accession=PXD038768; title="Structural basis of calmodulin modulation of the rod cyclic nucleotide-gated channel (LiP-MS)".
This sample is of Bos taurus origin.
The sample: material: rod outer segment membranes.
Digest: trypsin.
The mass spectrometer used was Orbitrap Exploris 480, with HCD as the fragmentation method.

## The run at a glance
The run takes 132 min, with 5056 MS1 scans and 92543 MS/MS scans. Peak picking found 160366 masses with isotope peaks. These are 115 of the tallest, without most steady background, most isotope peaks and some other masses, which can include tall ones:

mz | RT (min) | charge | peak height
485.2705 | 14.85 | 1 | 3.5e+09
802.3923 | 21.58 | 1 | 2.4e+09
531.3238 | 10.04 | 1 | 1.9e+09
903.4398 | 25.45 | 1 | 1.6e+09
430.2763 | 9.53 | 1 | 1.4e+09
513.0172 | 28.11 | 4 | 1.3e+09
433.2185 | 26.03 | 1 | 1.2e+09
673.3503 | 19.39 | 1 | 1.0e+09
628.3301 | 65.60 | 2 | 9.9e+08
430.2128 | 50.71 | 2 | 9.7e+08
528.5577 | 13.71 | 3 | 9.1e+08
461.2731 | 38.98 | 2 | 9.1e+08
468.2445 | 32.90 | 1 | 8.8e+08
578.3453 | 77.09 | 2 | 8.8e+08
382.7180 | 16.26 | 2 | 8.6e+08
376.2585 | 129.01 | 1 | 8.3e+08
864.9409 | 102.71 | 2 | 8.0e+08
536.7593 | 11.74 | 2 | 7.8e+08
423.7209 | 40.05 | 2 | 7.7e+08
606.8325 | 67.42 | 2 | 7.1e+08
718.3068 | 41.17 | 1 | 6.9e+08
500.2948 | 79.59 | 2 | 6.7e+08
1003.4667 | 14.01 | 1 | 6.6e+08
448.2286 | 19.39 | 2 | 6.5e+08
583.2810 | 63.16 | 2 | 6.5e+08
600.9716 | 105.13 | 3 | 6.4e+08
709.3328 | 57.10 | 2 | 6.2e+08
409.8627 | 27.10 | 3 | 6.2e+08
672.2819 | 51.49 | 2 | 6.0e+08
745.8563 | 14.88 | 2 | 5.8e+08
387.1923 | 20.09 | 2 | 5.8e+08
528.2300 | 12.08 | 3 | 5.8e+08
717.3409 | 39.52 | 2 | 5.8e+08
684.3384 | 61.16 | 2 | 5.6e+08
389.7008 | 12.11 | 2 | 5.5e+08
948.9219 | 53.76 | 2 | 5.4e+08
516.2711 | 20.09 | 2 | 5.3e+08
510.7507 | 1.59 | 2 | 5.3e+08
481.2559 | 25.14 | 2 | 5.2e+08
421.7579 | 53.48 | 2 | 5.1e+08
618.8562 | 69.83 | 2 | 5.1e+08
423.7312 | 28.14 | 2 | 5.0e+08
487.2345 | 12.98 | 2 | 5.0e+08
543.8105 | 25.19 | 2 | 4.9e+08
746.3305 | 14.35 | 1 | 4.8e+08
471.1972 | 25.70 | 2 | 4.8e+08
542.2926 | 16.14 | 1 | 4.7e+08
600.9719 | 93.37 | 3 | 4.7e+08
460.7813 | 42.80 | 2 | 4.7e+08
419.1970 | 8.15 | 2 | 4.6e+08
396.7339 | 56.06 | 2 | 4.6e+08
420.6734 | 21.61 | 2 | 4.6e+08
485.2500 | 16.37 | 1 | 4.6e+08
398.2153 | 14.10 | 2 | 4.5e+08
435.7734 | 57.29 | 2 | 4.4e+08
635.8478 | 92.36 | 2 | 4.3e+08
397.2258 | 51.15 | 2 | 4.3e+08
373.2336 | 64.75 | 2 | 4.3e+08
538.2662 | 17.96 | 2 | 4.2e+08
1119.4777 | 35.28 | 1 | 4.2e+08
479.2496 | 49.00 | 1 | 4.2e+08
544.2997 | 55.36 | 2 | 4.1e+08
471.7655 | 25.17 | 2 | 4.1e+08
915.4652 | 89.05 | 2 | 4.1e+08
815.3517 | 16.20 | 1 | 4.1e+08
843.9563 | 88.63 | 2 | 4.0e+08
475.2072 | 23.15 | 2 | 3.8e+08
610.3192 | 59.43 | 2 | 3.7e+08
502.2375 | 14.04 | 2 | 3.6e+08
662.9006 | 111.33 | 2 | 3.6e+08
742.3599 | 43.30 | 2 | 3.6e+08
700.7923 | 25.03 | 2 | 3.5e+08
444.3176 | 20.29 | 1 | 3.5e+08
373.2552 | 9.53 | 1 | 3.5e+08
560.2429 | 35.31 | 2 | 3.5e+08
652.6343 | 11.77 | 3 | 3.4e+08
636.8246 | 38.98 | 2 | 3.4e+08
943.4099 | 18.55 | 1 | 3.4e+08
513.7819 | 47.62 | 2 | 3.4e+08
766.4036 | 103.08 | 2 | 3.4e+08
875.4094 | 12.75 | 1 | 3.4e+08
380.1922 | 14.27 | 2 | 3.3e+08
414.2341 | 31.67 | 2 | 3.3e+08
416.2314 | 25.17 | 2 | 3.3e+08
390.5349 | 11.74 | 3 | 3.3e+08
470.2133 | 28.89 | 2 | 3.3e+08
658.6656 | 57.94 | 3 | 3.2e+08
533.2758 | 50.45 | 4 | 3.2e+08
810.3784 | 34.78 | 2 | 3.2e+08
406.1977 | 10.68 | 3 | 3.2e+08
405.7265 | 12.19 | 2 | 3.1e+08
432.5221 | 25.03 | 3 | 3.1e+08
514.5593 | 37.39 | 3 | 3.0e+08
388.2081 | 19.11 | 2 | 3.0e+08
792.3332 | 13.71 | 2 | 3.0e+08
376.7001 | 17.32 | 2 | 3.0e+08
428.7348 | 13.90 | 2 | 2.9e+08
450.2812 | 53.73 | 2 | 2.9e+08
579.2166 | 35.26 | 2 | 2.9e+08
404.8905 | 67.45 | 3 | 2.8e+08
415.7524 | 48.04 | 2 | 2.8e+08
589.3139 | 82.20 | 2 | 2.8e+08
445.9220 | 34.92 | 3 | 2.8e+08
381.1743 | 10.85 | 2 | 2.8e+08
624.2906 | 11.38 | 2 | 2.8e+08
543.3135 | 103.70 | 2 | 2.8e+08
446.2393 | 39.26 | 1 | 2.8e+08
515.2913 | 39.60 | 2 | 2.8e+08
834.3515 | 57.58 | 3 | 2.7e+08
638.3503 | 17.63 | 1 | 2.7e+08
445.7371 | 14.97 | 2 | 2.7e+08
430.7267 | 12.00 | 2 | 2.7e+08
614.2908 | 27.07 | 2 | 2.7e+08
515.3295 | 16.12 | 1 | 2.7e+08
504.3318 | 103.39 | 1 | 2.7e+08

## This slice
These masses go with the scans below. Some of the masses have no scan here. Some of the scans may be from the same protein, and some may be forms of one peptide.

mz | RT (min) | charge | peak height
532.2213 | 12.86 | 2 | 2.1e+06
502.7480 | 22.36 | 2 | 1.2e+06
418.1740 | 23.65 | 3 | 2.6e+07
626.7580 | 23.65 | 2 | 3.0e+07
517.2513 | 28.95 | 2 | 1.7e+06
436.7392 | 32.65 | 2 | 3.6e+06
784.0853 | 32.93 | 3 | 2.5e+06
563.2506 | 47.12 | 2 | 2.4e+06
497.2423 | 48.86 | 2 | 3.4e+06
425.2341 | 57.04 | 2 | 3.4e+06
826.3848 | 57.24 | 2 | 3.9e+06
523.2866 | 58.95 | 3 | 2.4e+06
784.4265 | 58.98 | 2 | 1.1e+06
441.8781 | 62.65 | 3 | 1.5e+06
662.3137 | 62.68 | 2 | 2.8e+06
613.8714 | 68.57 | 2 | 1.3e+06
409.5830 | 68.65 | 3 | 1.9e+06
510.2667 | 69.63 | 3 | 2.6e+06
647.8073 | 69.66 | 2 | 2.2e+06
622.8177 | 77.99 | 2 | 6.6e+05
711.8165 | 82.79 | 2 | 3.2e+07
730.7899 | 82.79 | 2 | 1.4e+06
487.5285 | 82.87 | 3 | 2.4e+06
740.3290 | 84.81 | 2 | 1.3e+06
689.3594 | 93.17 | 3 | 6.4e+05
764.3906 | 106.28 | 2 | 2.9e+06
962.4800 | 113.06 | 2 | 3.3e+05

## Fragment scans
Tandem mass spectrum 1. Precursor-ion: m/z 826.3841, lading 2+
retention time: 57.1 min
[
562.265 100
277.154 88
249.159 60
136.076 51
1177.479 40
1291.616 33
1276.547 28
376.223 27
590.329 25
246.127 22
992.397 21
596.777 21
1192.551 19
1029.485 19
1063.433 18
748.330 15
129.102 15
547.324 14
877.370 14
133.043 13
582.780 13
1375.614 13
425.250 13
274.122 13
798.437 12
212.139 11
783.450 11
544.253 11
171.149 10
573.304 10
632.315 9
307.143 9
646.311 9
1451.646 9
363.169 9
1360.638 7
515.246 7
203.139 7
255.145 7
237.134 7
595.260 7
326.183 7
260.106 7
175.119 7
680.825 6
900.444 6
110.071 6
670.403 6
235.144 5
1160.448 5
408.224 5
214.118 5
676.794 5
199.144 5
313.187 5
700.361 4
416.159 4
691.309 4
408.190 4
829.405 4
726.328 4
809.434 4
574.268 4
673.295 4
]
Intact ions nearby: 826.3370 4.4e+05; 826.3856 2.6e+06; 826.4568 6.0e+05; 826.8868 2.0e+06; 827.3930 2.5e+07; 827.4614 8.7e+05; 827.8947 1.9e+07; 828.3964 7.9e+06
Peak annotations:
  307.143 y2
  408.190 y3
  562.265 y5
  691.309 y6
  748.330 y7
  877.370 y8
  992.397 y9
  1063.433 y10
  1177.479 y11
  1276.547 y12
  1375.614 y13
  277.154 b2
  376.223 b3
  129.102 y1-H2O
  544.253 y5-H2O
  673.295 y6-H2O
  1160.448 y11-NH3
  249.159 a2
  171.149 int VV-CO
  199.144 int VV
  214.118 int VN
  313.187 int VVN
  416.159 int PGTC[Carbamidomethyl]
  133.043 immonium C(cam)
  136.076 immonium Y
Possible sequences: {"YLVVNADEGEPGTC[Carbamidomethyl]K": 0.99}
Source protein: NADH dehydrogenase [ubiquinone] flavoprotein 1, mitochondrial (NDUFV1, P25708)

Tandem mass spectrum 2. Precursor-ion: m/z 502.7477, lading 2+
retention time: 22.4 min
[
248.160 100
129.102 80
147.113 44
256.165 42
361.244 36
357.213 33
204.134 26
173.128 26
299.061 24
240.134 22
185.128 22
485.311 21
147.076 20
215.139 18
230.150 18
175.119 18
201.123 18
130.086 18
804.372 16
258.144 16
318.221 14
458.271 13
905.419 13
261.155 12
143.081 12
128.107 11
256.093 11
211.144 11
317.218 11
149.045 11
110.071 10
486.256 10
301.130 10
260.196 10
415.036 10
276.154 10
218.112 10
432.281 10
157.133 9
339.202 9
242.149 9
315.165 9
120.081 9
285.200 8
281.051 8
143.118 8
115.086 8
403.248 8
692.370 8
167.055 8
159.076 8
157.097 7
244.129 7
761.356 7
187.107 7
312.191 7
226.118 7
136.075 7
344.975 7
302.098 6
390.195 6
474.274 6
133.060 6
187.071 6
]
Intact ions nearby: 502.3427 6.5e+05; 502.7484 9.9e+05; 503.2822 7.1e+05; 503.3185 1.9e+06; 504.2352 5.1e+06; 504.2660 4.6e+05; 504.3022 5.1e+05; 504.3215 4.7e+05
Peak annotations:
  147.113 y1
  261.155 y2
  390.195 y3
  258.144 b2
  486.256 b4
  129.102 y1-H2O
  130.086 y1-NH3
  244.129 y2-NH3
  240.134 b2-H2O
  230.150 a2
Possible sequences: {"KEEVEENK": 0.98}
Source protein: Bromodomain-containing protein 2 (BRD4, E1BNS3)

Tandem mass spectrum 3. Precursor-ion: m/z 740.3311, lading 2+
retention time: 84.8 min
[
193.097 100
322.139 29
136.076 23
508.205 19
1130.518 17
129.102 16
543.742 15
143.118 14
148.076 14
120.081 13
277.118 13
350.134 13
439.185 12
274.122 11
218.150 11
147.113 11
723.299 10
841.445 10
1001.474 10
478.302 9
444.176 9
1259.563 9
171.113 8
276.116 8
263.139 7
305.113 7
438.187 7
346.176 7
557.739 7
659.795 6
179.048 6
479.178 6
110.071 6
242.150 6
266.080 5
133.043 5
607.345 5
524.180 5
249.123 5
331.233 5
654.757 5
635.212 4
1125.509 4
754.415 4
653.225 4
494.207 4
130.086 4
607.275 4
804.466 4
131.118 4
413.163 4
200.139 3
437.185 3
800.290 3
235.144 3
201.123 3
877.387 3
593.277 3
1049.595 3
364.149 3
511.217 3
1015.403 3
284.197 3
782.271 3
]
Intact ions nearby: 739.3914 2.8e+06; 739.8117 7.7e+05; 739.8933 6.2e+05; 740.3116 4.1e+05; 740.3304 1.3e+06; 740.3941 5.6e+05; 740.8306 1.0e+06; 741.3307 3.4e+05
Peak annotations:
  147.113 y1
  218.150 y2
  331.233 y3
  478.302 y4
  607.345 y5
  754.415 y6
  841.445 y7
  1001.474 y8
  1130.518 y9
  1259.563 y10
  350.134 b2
  479.178 b3
  129.102 y1-H2O
  130.086 y1-NH3
  200.139 y2-H2O
  201.123 y2-NH3
  193.097 a1
  322.139 a2
  249.123 int FE-CO
  277.118 int FE
  364.149 int SFE
  511.217 int SFEF
  524.180 int EC[Carbamidomethyl]SF
  120.081 immonium F
  133.043 immonium C(cam)
  136.076 immonium Y
Possible sequences: {"[Carbamidomethyl]-YEEC[Carbamidomethyl]SFEFIAK": 0.85, "something unlisted": 0.15}
Source protein: CD59 glycoprotein (CD59, Q32PA1)

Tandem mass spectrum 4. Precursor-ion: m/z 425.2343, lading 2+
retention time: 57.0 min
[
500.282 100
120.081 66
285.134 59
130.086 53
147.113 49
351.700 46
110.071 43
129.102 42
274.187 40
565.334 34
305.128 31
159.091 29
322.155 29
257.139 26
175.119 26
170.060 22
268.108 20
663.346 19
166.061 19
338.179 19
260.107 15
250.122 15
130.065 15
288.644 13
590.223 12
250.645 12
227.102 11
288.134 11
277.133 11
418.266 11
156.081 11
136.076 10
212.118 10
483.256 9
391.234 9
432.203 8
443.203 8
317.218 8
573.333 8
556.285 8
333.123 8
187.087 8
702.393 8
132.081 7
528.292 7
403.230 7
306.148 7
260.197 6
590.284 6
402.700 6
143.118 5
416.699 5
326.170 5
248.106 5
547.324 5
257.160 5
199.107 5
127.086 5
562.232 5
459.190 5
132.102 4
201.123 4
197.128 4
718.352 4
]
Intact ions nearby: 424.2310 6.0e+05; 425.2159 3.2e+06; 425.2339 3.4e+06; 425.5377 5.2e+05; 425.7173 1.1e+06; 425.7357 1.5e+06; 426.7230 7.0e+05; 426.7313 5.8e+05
Peak annotations:
  147.113 y1
  260.197 y2
  317.218 y3
  418.266 y4
  565.334 y5
  702.393 y6
  351.700 y6^2+
  285.134 b2
  432.203 b3
  129.102 y1-H2O
  130.086 y1-NH3
  201.123 y4-NH3^2+
  547.324 y5-H2O
  257.139 a2
  443.203 int HFTG
  110.071 immonium H
  120.081 immonium F
Possible sequences: {"FHFTGIK": 0.99}
Source protein: ATP synthase F(0) complex subunit k, mitochondrial (ATP5MK, Q3ZBI7)

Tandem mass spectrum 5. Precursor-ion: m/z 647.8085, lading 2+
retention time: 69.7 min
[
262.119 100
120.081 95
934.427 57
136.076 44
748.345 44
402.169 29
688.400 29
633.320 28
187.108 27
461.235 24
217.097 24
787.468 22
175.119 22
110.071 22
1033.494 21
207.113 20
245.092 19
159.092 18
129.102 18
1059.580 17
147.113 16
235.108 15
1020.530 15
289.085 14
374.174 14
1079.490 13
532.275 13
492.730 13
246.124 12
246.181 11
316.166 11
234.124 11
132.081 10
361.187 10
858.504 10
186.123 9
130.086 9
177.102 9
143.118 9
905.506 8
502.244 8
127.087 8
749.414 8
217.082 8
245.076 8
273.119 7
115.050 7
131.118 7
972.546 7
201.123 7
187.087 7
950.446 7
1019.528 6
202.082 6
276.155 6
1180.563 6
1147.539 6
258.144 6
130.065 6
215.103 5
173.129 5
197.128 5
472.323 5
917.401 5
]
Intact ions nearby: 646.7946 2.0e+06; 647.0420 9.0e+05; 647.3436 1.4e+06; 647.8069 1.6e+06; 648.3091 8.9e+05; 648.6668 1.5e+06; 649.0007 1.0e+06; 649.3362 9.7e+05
Peak annotations:
  147.113 y1
  276.155 y2
  461.235 y4
  532.275 y5
  633.320 y6
  748.345 y7
  934.427 y8
  1033.494 y9
  1147.539 y10
  262.119 b2
  361.187 b3
  129.102 y1-H2O
  130.086 y1-NH3
  258.144 y2-H2O
  917.401 y8-NH3
  245.092 b2-NH3
  234.124 a2
  217.082 int DT
  120.081 immonium F
  159.092 immonium W
Possible sequences: {"FNVWDTAGQEK": 0.99}
Source protein: GTP-binding nuclear protein Ran (RAN, Q3T054)

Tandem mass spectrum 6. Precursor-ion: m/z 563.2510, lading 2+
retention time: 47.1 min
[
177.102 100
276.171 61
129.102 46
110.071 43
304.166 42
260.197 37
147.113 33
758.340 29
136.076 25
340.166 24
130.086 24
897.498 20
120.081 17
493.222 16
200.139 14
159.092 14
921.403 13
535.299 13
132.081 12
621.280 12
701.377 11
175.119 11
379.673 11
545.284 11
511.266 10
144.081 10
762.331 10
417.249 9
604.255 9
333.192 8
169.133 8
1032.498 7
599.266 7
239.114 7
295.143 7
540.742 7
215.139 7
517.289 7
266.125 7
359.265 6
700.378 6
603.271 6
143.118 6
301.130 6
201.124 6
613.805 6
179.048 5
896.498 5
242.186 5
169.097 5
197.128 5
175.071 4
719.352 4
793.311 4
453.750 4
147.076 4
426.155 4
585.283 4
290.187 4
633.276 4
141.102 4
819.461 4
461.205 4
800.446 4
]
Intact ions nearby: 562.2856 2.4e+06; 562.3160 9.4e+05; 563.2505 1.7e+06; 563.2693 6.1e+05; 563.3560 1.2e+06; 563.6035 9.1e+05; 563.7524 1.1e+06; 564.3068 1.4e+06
Peak annotations:
  147.113 y1
  333.192 y2
  493.222 y3
  621.280 y4
  758.340 y5
  379.673 y5^2+
  921.403 y6
  461.205 y6^2+
  633.276 b4
  793.311 b5
  129.102 y1-H2O
  130.086 y1-NH3
  603.271 y4-H2O
  604.255 y4-NH3
  177.102 a1
  340.166 a2
  266.125 int HQ
  301.130 int YH
  426.155 int HQC[Carbamidomethyl]
  110.071 immonium H
  120.081 immonium F
  136.076 immonium Y
  159.092 immonium W
Possible sequences: {"[Carbamidomethyl]-FYHQC[Carbamidomethyl]WK": 0.85, "something unlisted": 0.15}
Source protein: CD59 glycoprotein (CD59, Q32PA1)

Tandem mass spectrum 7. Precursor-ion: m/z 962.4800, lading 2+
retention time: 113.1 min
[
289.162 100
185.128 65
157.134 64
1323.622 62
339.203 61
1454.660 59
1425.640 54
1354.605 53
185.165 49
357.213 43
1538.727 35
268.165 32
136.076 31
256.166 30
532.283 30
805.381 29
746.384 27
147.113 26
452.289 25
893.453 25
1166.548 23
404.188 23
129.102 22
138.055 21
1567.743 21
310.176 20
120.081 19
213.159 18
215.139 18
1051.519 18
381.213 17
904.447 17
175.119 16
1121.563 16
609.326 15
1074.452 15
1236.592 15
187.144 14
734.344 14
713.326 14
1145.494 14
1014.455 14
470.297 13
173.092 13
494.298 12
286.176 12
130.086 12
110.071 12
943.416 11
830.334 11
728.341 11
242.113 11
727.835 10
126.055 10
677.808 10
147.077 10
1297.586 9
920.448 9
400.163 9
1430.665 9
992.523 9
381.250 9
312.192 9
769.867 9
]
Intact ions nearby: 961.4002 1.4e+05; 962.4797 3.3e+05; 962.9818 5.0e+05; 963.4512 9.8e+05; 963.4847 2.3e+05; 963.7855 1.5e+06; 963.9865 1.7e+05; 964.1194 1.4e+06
Peak annotations:
  147.113 y1
  310.176 y2
  381.213 y3
  494.298 y4
  609.326 y5
  746.384 y6
  893.453 y7
  992.523 y8
  1121.563 y9
  1236.592 y10
  1323.622 y11
  1454.660 y12
  727.835 y12^2+
  1567.743 y13
  185.128 b2
  256.166 b3
  357.213 b4
  470.297 b5
  1430.665 b13
  129.102 y1-H2O
  130.086 y1-NH3
  339.203 b4-H2O
  452.289 b5-H2O
  157.134 a2
  173.092 int AT
  187.144 int TL-CO
  215.139 int TL
  268.165 int IAT-H2O
  286.176 int IAT
  400.163 int FHD
  110.071 immonium H
  120.081 immonium F
  136.076 immonium Y
  728.341 y12^2+ isotope
Possible sequences: {"AIATLMSDEVFHDIAYK": 0.99}
Source protein: Electrogenic sodium bicarbonate cotransporter 1 (SLC4A4, Q9GL77)

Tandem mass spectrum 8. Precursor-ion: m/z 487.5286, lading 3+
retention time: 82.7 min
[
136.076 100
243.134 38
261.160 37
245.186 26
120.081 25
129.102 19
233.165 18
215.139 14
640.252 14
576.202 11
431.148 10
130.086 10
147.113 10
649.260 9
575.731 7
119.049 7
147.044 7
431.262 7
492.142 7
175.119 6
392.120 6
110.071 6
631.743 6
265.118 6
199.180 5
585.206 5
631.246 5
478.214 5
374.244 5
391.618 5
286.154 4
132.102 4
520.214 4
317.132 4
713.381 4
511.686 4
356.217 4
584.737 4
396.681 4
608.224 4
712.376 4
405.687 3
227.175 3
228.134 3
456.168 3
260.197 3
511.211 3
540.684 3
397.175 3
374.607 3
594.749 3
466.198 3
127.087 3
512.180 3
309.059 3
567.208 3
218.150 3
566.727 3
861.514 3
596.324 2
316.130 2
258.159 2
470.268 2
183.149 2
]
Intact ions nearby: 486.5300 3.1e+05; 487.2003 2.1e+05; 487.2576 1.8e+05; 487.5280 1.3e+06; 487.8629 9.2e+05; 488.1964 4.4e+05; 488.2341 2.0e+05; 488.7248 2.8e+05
Peak annotations:
  147.113 y1
  218.150 y2
  396.681 y6^2+
  520.214 y8^2+
  584.737 y9^2+
  649.260 y10^2+
  129.102 y1-H2O
  130.086 y1-NH3
  511.211 y8-H2O^2+
  575.731 y9-H2O^2+
  640.252 y10-H2O^2+
  265.118 a2
  120.081 immonium F
  136.076 immonium Y
Possible sequences: {"YEEC[Carbamidomethyl]SFEFIAK and a calcium ion in place of two protons (+37.947 Da), position not fixed by the fragments": 0.90}
Source protein: CD59 glycoprotein (CD59, Q32PA1)

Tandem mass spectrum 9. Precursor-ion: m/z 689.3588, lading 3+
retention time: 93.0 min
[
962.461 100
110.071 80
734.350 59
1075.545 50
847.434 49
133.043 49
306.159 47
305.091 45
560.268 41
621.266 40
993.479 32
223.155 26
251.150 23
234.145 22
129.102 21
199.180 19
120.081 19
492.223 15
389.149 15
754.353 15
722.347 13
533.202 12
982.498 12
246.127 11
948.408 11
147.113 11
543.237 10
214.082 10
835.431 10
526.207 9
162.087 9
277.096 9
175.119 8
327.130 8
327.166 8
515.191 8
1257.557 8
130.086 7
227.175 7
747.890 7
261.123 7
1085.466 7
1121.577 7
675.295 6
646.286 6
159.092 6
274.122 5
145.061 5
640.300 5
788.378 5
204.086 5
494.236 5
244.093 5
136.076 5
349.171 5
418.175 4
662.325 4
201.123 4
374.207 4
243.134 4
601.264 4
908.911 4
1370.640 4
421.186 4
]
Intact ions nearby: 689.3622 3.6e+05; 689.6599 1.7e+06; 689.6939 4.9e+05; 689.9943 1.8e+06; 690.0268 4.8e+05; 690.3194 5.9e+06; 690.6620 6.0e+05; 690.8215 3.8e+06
Peak annotations:
  175.119 y1
  662.325 y5
  993.479 y8
  1121.577 y9
  747.890 y12^2+
  227.175 b2
  199.180 a2
  120.081 immonium F
  136.076 immonium Y
Possible sequences: {"LLETDPYLKPYAPDFQR": 0.90}
Source protein: 1,4-alpha-glucan-branching enzyme (GBE1, A0A3Q1MPG8)
Probably co-isolated: HLNEIDLFHC[Carbamidomethyl]IDPNDSK [z=3] - y1 147.113, y2 234.145, b2 251.150, y3 349.171, b4 494.236, y5 560.268, y6 675.295, b6 722.347, y7 788.378, b7 835.431, y8 948.408, b8 982.498, y9 1085.466

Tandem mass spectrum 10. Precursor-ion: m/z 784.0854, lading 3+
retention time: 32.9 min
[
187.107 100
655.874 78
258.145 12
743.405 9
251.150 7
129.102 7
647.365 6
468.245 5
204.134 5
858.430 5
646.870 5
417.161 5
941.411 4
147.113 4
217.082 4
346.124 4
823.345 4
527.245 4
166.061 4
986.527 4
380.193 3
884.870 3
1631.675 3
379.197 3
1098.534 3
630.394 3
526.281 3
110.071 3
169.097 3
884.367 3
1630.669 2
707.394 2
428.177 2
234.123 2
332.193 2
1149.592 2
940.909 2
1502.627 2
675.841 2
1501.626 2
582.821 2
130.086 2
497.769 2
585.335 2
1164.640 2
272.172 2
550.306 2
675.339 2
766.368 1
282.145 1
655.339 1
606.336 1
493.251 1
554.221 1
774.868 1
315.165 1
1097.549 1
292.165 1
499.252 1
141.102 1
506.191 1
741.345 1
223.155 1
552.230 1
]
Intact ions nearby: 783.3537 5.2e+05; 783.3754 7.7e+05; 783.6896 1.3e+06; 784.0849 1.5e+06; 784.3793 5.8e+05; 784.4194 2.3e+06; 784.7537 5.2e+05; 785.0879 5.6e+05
Peak annotations: none
Possible sequences: not identified

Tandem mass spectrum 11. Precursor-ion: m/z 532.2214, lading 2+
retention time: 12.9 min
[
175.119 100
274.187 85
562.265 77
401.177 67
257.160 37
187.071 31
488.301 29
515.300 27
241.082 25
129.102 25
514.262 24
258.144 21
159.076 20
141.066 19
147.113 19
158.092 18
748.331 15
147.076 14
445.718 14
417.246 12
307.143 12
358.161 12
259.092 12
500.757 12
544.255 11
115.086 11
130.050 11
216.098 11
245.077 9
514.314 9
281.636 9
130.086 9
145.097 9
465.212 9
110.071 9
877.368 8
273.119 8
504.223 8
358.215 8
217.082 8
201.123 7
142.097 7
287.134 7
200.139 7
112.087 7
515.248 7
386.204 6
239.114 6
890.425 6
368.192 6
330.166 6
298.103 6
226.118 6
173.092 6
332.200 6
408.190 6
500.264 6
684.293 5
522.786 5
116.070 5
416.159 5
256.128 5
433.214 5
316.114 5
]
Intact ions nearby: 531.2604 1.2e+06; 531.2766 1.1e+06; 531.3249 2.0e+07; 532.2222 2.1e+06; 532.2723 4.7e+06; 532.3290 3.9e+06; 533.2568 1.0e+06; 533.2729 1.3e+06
Relative to scan 1, this peptide measures about 588.33 Da lighter. Recurring here: that scan's y2, y3, y5, y7 and y8.
Peak annotations:
  147.113 y1
  307.143 y2
  408.190 y3
  465.212 y4
  562.265 y5
  281.636 y5^2+
  748.331 y7
  877.368 y8
  187.071 b2
  316.114 b3
  129.102 y1-H2O
  130.086 y1-NH3
  544.255 y5-H2O
  298.103 b3-H2O
  159.076 a2
  256.128 int PGT
  416.159 int PGTC[Carbamidomethyl]
Possible sequences: {"ADEGEPGTC[Carbamidomethyl]K": 0.99}
Source protein: NADH dehydrogenase [ubiquinone] flavoprotein 1, mitochondrial (NDUFV1, P25708)

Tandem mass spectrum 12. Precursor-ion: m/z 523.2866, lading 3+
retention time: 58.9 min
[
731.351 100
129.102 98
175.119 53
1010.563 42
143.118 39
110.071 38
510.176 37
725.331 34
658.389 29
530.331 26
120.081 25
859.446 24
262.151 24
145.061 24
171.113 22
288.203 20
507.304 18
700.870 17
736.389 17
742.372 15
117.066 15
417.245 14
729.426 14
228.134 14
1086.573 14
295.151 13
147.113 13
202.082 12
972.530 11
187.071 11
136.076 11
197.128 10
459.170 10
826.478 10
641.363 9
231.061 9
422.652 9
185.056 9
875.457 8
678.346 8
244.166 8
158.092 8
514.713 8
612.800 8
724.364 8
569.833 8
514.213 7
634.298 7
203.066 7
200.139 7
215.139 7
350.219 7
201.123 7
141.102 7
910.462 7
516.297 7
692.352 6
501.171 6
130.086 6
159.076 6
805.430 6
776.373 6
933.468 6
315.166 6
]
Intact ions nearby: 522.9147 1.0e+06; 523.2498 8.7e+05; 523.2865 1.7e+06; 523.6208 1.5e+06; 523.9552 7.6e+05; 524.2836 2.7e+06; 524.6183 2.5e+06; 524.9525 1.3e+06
Peak annotations:
  175.119 y1
  288.203 y2
  417.245 y3
  530.331 y4
  658.389 y5
  729.426 y6
  826.478 y7
  1010.563 y9
  569.833 y10^2+
  145.061 b2
  742.372 b8
  910.462 b10
  158.092 y1-NH3
  641.363 y5-NH3
  724.364 b8-H2O
  117.066 a2
Possible sequences: {"SGEGVKPSPAQLELR": 0.99}
Source protein: Pyridoxal kinase (PDXK, Q0II59)

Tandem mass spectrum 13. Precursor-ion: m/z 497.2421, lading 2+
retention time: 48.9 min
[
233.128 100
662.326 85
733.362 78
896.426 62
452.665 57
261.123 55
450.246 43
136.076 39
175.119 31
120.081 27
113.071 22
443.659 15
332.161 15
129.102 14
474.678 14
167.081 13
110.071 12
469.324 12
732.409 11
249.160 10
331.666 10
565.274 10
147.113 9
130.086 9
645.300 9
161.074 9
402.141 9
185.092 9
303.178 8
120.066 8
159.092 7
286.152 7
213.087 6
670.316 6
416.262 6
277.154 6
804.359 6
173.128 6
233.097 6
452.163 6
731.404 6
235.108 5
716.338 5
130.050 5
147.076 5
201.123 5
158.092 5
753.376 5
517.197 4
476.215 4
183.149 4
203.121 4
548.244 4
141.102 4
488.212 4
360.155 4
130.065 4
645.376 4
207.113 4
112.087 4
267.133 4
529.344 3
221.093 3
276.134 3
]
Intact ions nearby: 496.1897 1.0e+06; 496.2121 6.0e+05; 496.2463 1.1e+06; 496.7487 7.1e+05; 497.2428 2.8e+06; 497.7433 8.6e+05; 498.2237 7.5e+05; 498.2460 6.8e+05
Peak annotations:
  175.119 y1
  303.178 y2
  450.246 y3
  565.274 y4
  662.326 y5
  331.666 y5^2+
  733.362 y6
  896.426 y7
  261.123 b2
  332.161 b3
  158.092 y1-NH3
  286.152 y2-NH3
  548.244 y4-NH3
  645.300 y5-NH3
  716.338 y6-NH3
  233.128 a2
  185.092 int PD-CO
  207.113 int YA-CO
  213.087 int PD
  235.108 int YA
  276.134 int FQ
  360.155 int PDF
  488.212 int PDFQ
  112.087 immonium R-NH3
  120.081 immonium F
  136.076 immonium Y
Possible sequences: {"PYAPDFQR": 0.99}
Source protein: 1,4-alpha-glucan-branching enzyme (GBE1, A0A3Q1MPG8)

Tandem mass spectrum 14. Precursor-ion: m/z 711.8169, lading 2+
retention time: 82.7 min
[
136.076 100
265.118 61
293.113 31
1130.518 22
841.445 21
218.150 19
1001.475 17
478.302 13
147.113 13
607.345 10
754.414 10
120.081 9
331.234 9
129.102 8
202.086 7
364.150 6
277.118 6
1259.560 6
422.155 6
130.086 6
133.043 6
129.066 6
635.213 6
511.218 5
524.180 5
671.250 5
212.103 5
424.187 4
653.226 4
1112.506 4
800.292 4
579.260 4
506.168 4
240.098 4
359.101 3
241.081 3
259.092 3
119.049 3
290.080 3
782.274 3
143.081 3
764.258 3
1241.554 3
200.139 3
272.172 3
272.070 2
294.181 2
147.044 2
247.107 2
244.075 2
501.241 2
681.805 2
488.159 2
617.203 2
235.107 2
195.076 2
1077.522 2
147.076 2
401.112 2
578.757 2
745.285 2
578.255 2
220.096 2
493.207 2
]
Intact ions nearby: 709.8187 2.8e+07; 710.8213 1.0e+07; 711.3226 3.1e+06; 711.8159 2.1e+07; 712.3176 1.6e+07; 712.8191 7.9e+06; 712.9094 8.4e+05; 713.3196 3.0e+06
Relative to scan 3, the neutral mass is about 57.03 Da lighter. Recurring here: that scan's y3, y4, y5, y6, y7, y8, y9 and y10. Shifted by that mass: that scan's b2 to 293.113, b3 to 422.155.
Peak annotations:
  147.113 y1
  218.150 y2
  331.234 y3
  478.302 y4
  607.345 y5
  754.414 y6
  841.445 y7
  1001.475 y8
  501.241 y8^2+
  1130.518 y9
  1259.560 y10
  293.113 b2
  422.155 b3
  129.102 y1-H2O
  130.086 y1-NH3
  200.139 y2-H2O
  1112.506 y9-H2O
  1241.554 y10-H2O
  265.118 a2
  235.107 int SF
  241.081 int EE-H2O
  259.092 int EE
  272.070 int EC[Carbamidomethyl]-H2O
  277.118 int FE
  290.080 int EC[Carbamidomethyl]
  364.150 int SFE
  424.187 int FEF
  511.218 int SFEF
  524.180 int EC[Carbamidomethyl]SF
  120.081 immonium F
  133.043 immonium C(cam)
  136.076 immonium Y
Possible sequences: {"YEEC[Carbamidomethyl]SFEFIAK": 0.99}
Source protein: CD59 glycoprotein (CD59, Q32PA1)

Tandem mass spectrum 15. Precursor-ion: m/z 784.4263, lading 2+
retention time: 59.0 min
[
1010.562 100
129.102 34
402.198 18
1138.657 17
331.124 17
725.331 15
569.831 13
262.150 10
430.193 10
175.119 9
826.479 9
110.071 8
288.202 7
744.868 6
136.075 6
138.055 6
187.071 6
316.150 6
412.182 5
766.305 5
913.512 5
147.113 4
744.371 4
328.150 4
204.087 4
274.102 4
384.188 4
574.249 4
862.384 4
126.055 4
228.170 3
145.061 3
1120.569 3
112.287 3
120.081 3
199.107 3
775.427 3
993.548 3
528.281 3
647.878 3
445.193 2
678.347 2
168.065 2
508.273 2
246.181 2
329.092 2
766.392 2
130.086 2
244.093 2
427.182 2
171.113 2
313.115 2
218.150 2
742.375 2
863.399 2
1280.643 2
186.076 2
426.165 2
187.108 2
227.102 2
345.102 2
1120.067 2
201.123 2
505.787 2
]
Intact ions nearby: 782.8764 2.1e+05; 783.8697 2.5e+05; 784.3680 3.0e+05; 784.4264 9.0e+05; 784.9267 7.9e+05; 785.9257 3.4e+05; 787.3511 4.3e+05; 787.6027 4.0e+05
The same neutral mass as scan 12, at another charge and at about the same time. Recurring here: scan 12's b2, b8, y1, y2, y7, y9 and y10^2+.
Peak annotations:
  175.119 y1
  288.202 y2
  826.479 y7
  913.512 y8
  1010.562 y9
  505.787 y9^2+
  1138.657 y10
  569.831 y10^2+
  647.878 y12^2+
  145.061 b2
  274.102 b3
  331.124 b4
  430.193 b5
  742.375 b8
  1280.643 b13
  313.115 b4-H2O
  412.182 b5-H2O
  402.198 a5
  187.071 int GE
  228.170 int VK
  244.093 int GEG
  384.188 int SPAQ
Possible sequences: {"SGEGVKPSPAQLELR": 0.99}
Source protein: Pyridoxal kinase (PDXK, Q0II59)

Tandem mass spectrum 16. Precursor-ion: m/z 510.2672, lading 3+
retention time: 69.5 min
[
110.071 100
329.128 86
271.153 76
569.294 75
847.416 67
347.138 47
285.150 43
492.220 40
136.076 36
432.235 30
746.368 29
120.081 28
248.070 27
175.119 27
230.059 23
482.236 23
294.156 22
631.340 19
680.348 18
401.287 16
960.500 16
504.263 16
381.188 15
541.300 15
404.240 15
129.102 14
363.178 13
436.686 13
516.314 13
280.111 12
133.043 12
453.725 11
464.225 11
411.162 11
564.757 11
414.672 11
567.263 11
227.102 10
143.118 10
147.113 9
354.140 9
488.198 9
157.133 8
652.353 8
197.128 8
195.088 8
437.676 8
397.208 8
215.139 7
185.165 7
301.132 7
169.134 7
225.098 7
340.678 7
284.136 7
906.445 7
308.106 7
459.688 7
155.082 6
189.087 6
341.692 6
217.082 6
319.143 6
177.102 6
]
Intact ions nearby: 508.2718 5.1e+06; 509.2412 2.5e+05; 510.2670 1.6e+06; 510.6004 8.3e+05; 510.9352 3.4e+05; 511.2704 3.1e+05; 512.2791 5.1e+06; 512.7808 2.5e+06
Peak annotations:
  175.119 y1
  401.287 y3
  516.314 y4
  631.340 y5
  746.368 y6
  847.416 y7
  960.500 y8
  432.235 b3
  569.294 b4
  285.150 b4^2+
  341.692 b5^2+
  564.757 b9^2+
  404.240 a3
  541.300 a4
  504.263 p-H2O^3+
  189.087 int TD-CO
  197.128 int LT-H2O
  215.139 int LT
  217.082 int TD
  110.071 immonium H
  120.081 immonium F
Possible sequences: {"RQFHLTDDDLLR": 0.99}
Source protein: 1,4-alpha-glucan-branching enzyme (GBE1, A0A3Q1MPG8)

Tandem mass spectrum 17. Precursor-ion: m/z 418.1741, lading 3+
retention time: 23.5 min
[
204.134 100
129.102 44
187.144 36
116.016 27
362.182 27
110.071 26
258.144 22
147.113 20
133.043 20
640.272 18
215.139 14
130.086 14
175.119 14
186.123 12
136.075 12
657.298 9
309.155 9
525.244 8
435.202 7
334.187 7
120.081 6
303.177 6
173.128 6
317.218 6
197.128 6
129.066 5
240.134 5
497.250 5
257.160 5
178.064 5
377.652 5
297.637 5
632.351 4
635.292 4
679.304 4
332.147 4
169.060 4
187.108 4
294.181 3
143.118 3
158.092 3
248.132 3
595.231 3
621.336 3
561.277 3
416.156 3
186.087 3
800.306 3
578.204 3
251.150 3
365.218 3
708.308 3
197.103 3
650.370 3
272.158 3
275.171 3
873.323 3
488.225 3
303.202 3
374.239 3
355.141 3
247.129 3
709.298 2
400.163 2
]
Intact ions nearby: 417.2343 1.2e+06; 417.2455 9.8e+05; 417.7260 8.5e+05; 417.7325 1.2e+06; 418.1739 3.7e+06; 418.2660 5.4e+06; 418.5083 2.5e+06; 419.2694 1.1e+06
Peak annotations:
  147.113 y1
  275.171 y2
  435.202 y3
  595.231 y4
  873.323 y6
  129.102 y1-H2O
  130.086 y1-NH3
  257.160 y2-H2O
  258.144 y2-NH3
  578.204 y4-NH3
  362.182 b3-H2O
  525.244 b4-H2O
  640.272 b5-H2O
  800.306 b6-H2O
  215.139 a2
  416.156 int HYD
  110.071 immonium H
  133.043 immonium C(cam)
  136.075 immonium Y
Possible sequences: {"ELHYDC[Carbamidomethyl]C[Carbamidomethyl]QK": 0.99}
Source protein: CD59 glycoprotein (CD59, Q32PA1)

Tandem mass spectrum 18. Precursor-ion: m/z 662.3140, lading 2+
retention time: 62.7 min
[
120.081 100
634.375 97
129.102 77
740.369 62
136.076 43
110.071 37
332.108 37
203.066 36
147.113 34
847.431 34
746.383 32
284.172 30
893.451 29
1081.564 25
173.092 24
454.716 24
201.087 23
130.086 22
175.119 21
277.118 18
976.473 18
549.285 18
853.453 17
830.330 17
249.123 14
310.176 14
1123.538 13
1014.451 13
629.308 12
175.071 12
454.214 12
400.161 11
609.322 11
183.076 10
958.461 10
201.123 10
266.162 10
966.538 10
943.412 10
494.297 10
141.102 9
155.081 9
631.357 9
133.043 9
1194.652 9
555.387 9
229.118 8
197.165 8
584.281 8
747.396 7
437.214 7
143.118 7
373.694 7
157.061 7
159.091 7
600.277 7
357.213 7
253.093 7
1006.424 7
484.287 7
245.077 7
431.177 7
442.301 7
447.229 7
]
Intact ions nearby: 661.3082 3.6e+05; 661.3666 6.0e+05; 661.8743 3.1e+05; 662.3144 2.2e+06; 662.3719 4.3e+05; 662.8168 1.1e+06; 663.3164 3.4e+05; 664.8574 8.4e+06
Compared with scan 7, this peptide measures about 600.33 Da lighter. The peaks in common include that scan's y1, y2, y4, y5, y6 and y7. Moved by the same mass: scan 7's b13 to 830.330 (b7 here).
Peak annotations:
  147.113 y1
  310.176 y2
  494.297 y4
  609.322 y5
  746.383 y6
  373.694 y6^2+
  893.451 y7
  447.229 y7^2+
  203.066 b2
  332.108 b3
  431.177 b4
  830.330 b7
  943.412 b8
  1014.451 b9
  129.102 y1-H2O
  130.086 y1-NH3
  175.071 a2
  400.161 int FHD
  437.214 int HDIA
  110.071 immonium H
  120.081 immonium F
  136.076 immonium Y
Possible sequences: {"SDEVFHDIAYK": 0.99}
Source protein: Electrogenic sodium bicarbonate cotransporter 1 (SLC4A4, Q9GL77)

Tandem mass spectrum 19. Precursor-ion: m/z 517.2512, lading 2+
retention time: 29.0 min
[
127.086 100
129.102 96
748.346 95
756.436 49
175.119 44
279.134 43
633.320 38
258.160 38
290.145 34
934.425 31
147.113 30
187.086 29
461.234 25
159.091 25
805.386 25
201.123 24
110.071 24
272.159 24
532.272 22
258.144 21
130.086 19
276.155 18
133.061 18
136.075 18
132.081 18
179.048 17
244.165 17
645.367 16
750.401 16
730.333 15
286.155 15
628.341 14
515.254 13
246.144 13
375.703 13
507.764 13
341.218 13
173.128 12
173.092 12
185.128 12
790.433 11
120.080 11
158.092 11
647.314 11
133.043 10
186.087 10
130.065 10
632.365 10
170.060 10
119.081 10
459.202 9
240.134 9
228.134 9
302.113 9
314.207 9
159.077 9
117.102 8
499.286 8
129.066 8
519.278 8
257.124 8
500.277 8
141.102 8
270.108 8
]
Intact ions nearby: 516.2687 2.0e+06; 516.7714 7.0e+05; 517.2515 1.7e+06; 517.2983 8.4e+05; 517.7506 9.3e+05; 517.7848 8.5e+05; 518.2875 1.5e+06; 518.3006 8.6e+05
Compared with scan 5, this peptide measures about 261.11 Da lighter. Recurring here: that scan's y1, y2, y4, y5, y6, y7 and y8.
Peak annotations:
  147.113 y1
  276.155 y2
  461.234 y4
  532.272 y5
  633.320 y6
  748.346 y7
  934.425 y8
  286.155 b2
  129.102 y1-H2O
  130.086 y1-NH3
  258.144 y2-H2O
  730.333 y7-H2O
  459.202 y8-NH3^2+
  258.160 a2
  257.124 int AGQ
  159.091 immonium W
Possible sequences: {"VWDTAGQEK": 0.99}
Source protein: GTP-binding nuclear protein Ran (RAN, Q3T054)

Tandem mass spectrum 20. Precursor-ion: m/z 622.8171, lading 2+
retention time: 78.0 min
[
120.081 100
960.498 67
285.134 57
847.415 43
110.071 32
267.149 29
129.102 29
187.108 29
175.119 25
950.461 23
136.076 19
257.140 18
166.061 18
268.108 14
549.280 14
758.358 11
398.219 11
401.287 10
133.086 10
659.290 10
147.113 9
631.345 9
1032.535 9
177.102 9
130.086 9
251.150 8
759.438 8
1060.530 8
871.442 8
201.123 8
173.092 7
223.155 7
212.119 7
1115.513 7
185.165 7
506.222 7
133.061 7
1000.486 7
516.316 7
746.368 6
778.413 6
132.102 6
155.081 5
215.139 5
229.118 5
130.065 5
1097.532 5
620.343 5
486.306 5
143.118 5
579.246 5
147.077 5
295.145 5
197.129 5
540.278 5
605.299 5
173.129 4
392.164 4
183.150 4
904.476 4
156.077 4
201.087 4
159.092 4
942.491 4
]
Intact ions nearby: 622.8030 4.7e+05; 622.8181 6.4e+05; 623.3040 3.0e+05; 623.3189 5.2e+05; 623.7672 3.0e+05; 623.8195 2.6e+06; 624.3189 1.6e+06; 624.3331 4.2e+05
Compared with scan 16, the neutral mass is about 284.16 Da lighter. Recurring here: scan 16's y1, y3, y4, y5, y6, y7 and y8. Moved by the same mass: scan 16's b4 to 285.134 (b2 here).
Peak annotations:
  175.119 y1
  401.287 y3
  516.316 y4
  631.345 y5
  746.368 y6
  847.415 y7
  960.498 y8
  549.280 y9^2+
  285.134 b2
  398.219 b3
  942.491 y8-H2O
  540.278 y9-H2O^2+
  257.140 a2
  197.129 int LT-H2O
  201.123 int DL-CO
  215.139 int LT
  223.155 int HL-CO
  229.118 int DL
  251.150 int HL
  110.071 immonium H
  120.081 immonium F
Possible sequences: {"FHLTDDDLLR": 0.99}
Source protein: 1,4-alpha-glucan-branching enzyme (GBE1, A0A3Q1MPG8)

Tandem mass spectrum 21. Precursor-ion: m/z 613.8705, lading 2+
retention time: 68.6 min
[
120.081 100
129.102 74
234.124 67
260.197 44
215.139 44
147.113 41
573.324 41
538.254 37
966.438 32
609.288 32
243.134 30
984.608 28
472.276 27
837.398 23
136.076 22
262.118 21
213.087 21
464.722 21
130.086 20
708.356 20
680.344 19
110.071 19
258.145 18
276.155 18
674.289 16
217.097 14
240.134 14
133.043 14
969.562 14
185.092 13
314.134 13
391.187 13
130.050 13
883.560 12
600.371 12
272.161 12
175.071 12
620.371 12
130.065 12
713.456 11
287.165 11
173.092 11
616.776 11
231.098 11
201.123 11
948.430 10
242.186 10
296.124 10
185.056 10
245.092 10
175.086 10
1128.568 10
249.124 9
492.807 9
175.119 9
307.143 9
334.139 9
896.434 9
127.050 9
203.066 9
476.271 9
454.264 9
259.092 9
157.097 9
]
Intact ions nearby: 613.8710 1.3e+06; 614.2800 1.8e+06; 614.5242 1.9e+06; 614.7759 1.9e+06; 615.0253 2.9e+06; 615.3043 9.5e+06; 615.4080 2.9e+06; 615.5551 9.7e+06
Peak annotations:
  147.113 y1
  260.197 y2
  472.276 y4
  600.371 y5
  713.456 y6
  883.560 y8
  984.608 y9
  492.807 y9^2+
  243.134 b2
  129.102 y1-H2O
  130.086 y1-NH3
  242.186 y2-H2O
  454.264 y4-H2O
  215.139 a2
  272.161 int TGL
Possible sequences: {"IETGLLKPDLK": 0.99}
Source protein: Electrogenic sodium bicarbonate cotransporter 1 (SLC4A4, Q9GL77)

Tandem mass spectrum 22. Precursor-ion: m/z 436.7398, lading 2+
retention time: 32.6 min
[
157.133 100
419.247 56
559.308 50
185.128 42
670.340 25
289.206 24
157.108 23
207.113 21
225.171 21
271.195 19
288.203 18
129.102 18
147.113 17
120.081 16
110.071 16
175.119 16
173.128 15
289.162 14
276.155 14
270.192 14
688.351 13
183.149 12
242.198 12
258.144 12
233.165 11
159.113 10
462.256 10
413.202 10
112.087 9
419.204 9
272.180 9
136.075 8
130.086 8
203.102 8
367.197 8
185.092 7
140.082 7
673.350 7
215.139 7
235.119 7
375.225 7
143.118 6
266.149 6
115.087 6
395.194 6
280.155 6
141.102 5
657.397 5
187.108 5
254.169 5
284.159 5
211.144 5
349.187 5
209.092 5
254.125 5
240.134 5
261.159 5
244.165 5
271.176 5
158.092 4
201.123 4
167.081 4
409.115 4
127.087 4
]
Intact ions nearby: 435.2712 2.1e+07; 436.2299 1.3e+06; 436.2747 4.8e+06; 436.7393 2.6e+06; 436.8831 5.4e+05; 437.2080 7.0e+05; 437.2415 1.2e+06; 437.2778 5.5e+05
Peak annotations:
  147.113 y1
  276.155 y2
  375.225 y3
  462.256 y4
  559.308 y5
  280.155 y5^2+
  688.351 y6
  185.128 b2
  129.102 y1-H2O
  130.086 y1-NH3
  258.144 y2-H2O
  670.340 y6-H2O
  157.133 a2
  266.149 int PSV-H2O
  284.159 int PSV
  413.202 int EPSV
Possible sequences: {"ALEPSVEK": 0.99}
Source protein: Growth hormone inducible transmembrane protein (GHITM, Q3SZK3)

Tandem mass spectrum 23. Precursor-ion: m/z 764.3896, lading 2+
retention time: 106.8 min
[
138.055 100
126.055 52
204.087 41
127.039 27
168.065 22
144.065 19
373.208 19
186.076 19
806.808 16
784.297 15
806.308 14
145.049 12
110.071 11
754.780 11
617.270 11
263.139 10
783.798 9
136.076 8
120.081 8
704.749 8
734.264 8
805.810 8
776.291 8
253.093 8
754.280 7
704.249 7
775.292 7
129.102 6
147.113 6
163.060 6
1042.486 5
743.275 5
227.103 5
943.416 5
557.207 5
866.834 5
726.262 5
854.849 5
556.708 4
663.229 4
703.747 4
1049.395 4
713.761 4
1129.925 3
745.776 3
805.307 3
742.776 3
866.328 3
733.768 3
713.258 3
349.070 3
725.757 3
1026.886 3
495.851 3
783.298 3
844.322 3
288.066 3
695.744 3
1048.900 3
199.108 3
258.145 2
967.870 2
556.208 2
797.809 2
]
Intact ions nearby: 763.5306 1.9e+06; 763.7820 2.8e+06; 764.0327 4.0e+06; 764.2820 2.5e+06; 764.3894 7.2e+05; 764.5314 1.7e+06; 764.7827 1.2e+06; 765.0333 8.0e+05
Peak annotations:
  147.113 y1
  373.208 y3
  253.093 b2
  943.416 b8
  1042.486 b9
  129.102 y1-H2O
  258.145 y2-H2O
  110.071 immonium H
  120.081 immonium F
Possible sequences: {"HDLSFLDDVIPEK": 0.45, "something unlisted": 0.55}
Source protein: Electrogenic sodium bicarbonate cotransporter 1 (SLC4A4, Q9GL77), if the peptide is right

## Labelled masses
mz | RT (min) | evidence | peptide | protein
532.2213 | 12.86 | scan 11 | ADEGEPGTC[Carbamidomethyl]K | NDUFV1
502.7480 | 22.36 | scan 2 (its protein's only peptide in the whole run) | KEEVEENK | BRD4 (rests on one peptide)
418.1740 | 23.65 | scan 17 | ELHYDC[Carbamidomethyl]C[Carbamidomethyl]QK | CD59
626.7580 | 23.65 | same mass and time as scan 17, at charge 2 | ELHYDC[Carbamidomethyl]C[Carbamidomethyl]QK | CD59
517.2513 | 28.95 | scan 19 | VWDTAGQEK | RAN
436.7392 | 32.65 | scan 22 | ALEPSVEK | GHITM
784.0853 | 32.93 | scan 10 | no label | -
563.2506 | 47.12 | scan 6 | [Carbamidomethyl]-FYHQC[Carbamidomethyl]WK | CD59
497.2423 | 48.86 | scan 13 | PYAPDFQR | GBE1
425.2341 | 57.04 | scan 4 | FHFTGIK | ATP5MK
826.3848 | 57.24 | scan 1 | YLVVNADEGEPGTC[Carbamidomethyl]K | NDUFV1
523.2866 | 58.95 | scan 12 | SGEGVKPSPAQLELR | PDXK
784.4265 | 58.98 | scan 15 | SGEGVKPSPAQLELR | PDXK
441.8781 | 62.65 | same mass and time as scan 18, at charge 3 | SDEVFHDIAYK | SLC4A4
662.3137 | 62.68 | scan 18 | SDEVFHDIAYK | SLC4A4
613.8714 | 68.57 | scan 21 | IETGLLKPDLK | SLC4A4
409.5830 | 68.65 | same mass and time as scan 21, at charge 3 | IETGLLKPDLK | SLC4A4
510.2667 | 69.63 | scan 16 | RQFHLTDDDLLR | GBE1
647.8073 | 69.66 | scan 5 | FNVWDTAGQEK | RAN
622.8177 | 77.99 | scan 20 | FHLTDDDLLR | GBE1
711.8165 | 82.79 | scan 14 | YEEC[Carbamidomethyl]SFEFIAK | CD59
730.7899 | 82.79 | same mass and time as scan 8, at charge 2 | YEEC[Carbamidomethyl]SFEFIAK + a calcium ion in place of two protons (+37.947 Da) (site open) | CD59
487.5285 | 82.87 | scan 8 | YEEC[Carbamidomethyl]SFEFIAK and a calcium ion in place of two protons (+37.947 Da), position not fixed by the fragments | CD59
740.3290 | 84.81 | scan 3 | [Carbamidomethyl]-YEEC[Carbamidomethyl]SFEFIAK | CD59
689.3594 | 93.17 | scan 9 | LLETDPYLKPYAPDFQR | GBE1
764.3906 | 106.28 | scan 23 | HDLSFLDDVIPEK (only a guess) | SLC4A4, if the peptide is right
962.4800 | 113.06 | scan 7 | AIATLMSDEVFHDIAYK | SLC4A4

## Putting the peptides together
- Scans 1 and 11: 2 peptides of NADH dehydrogenase [ubiquinone] flavoprotein 1, mitochondrial (NDUFV1, P25708). These scans cover residues 112-126 of its 464 residues.
- Scans 3, 6, 8, 14 and 17: 3 peptides of CD59 glycoprotein (CD59, Q32PA1). These scans cover residues 59-76 and 82-90 of its 121 residues.
- Scans 5 and 19: 2 peptides of GTP-binding nuclear protein Ran (RAN, Q3T054). These scans cover residues 61-71 of its 216 residues.
- Scans 7, 18 and 21: 3 peptides of Electrogenic sodium bicarbonate cotransporter 1 (SLC4A4, Q9GL77). These scans cover residues 191-201 and 343-359 of its 1079 residues. Scan 23 may belong here too.
- Scans 9, 13, 16 and 20: 4 peptides of 1,4-alpha-glucan-branching enzyme (GBE1, A0A3Q1MPG8). These scans cover residues 34-50 and 568-579 of its 705 residues.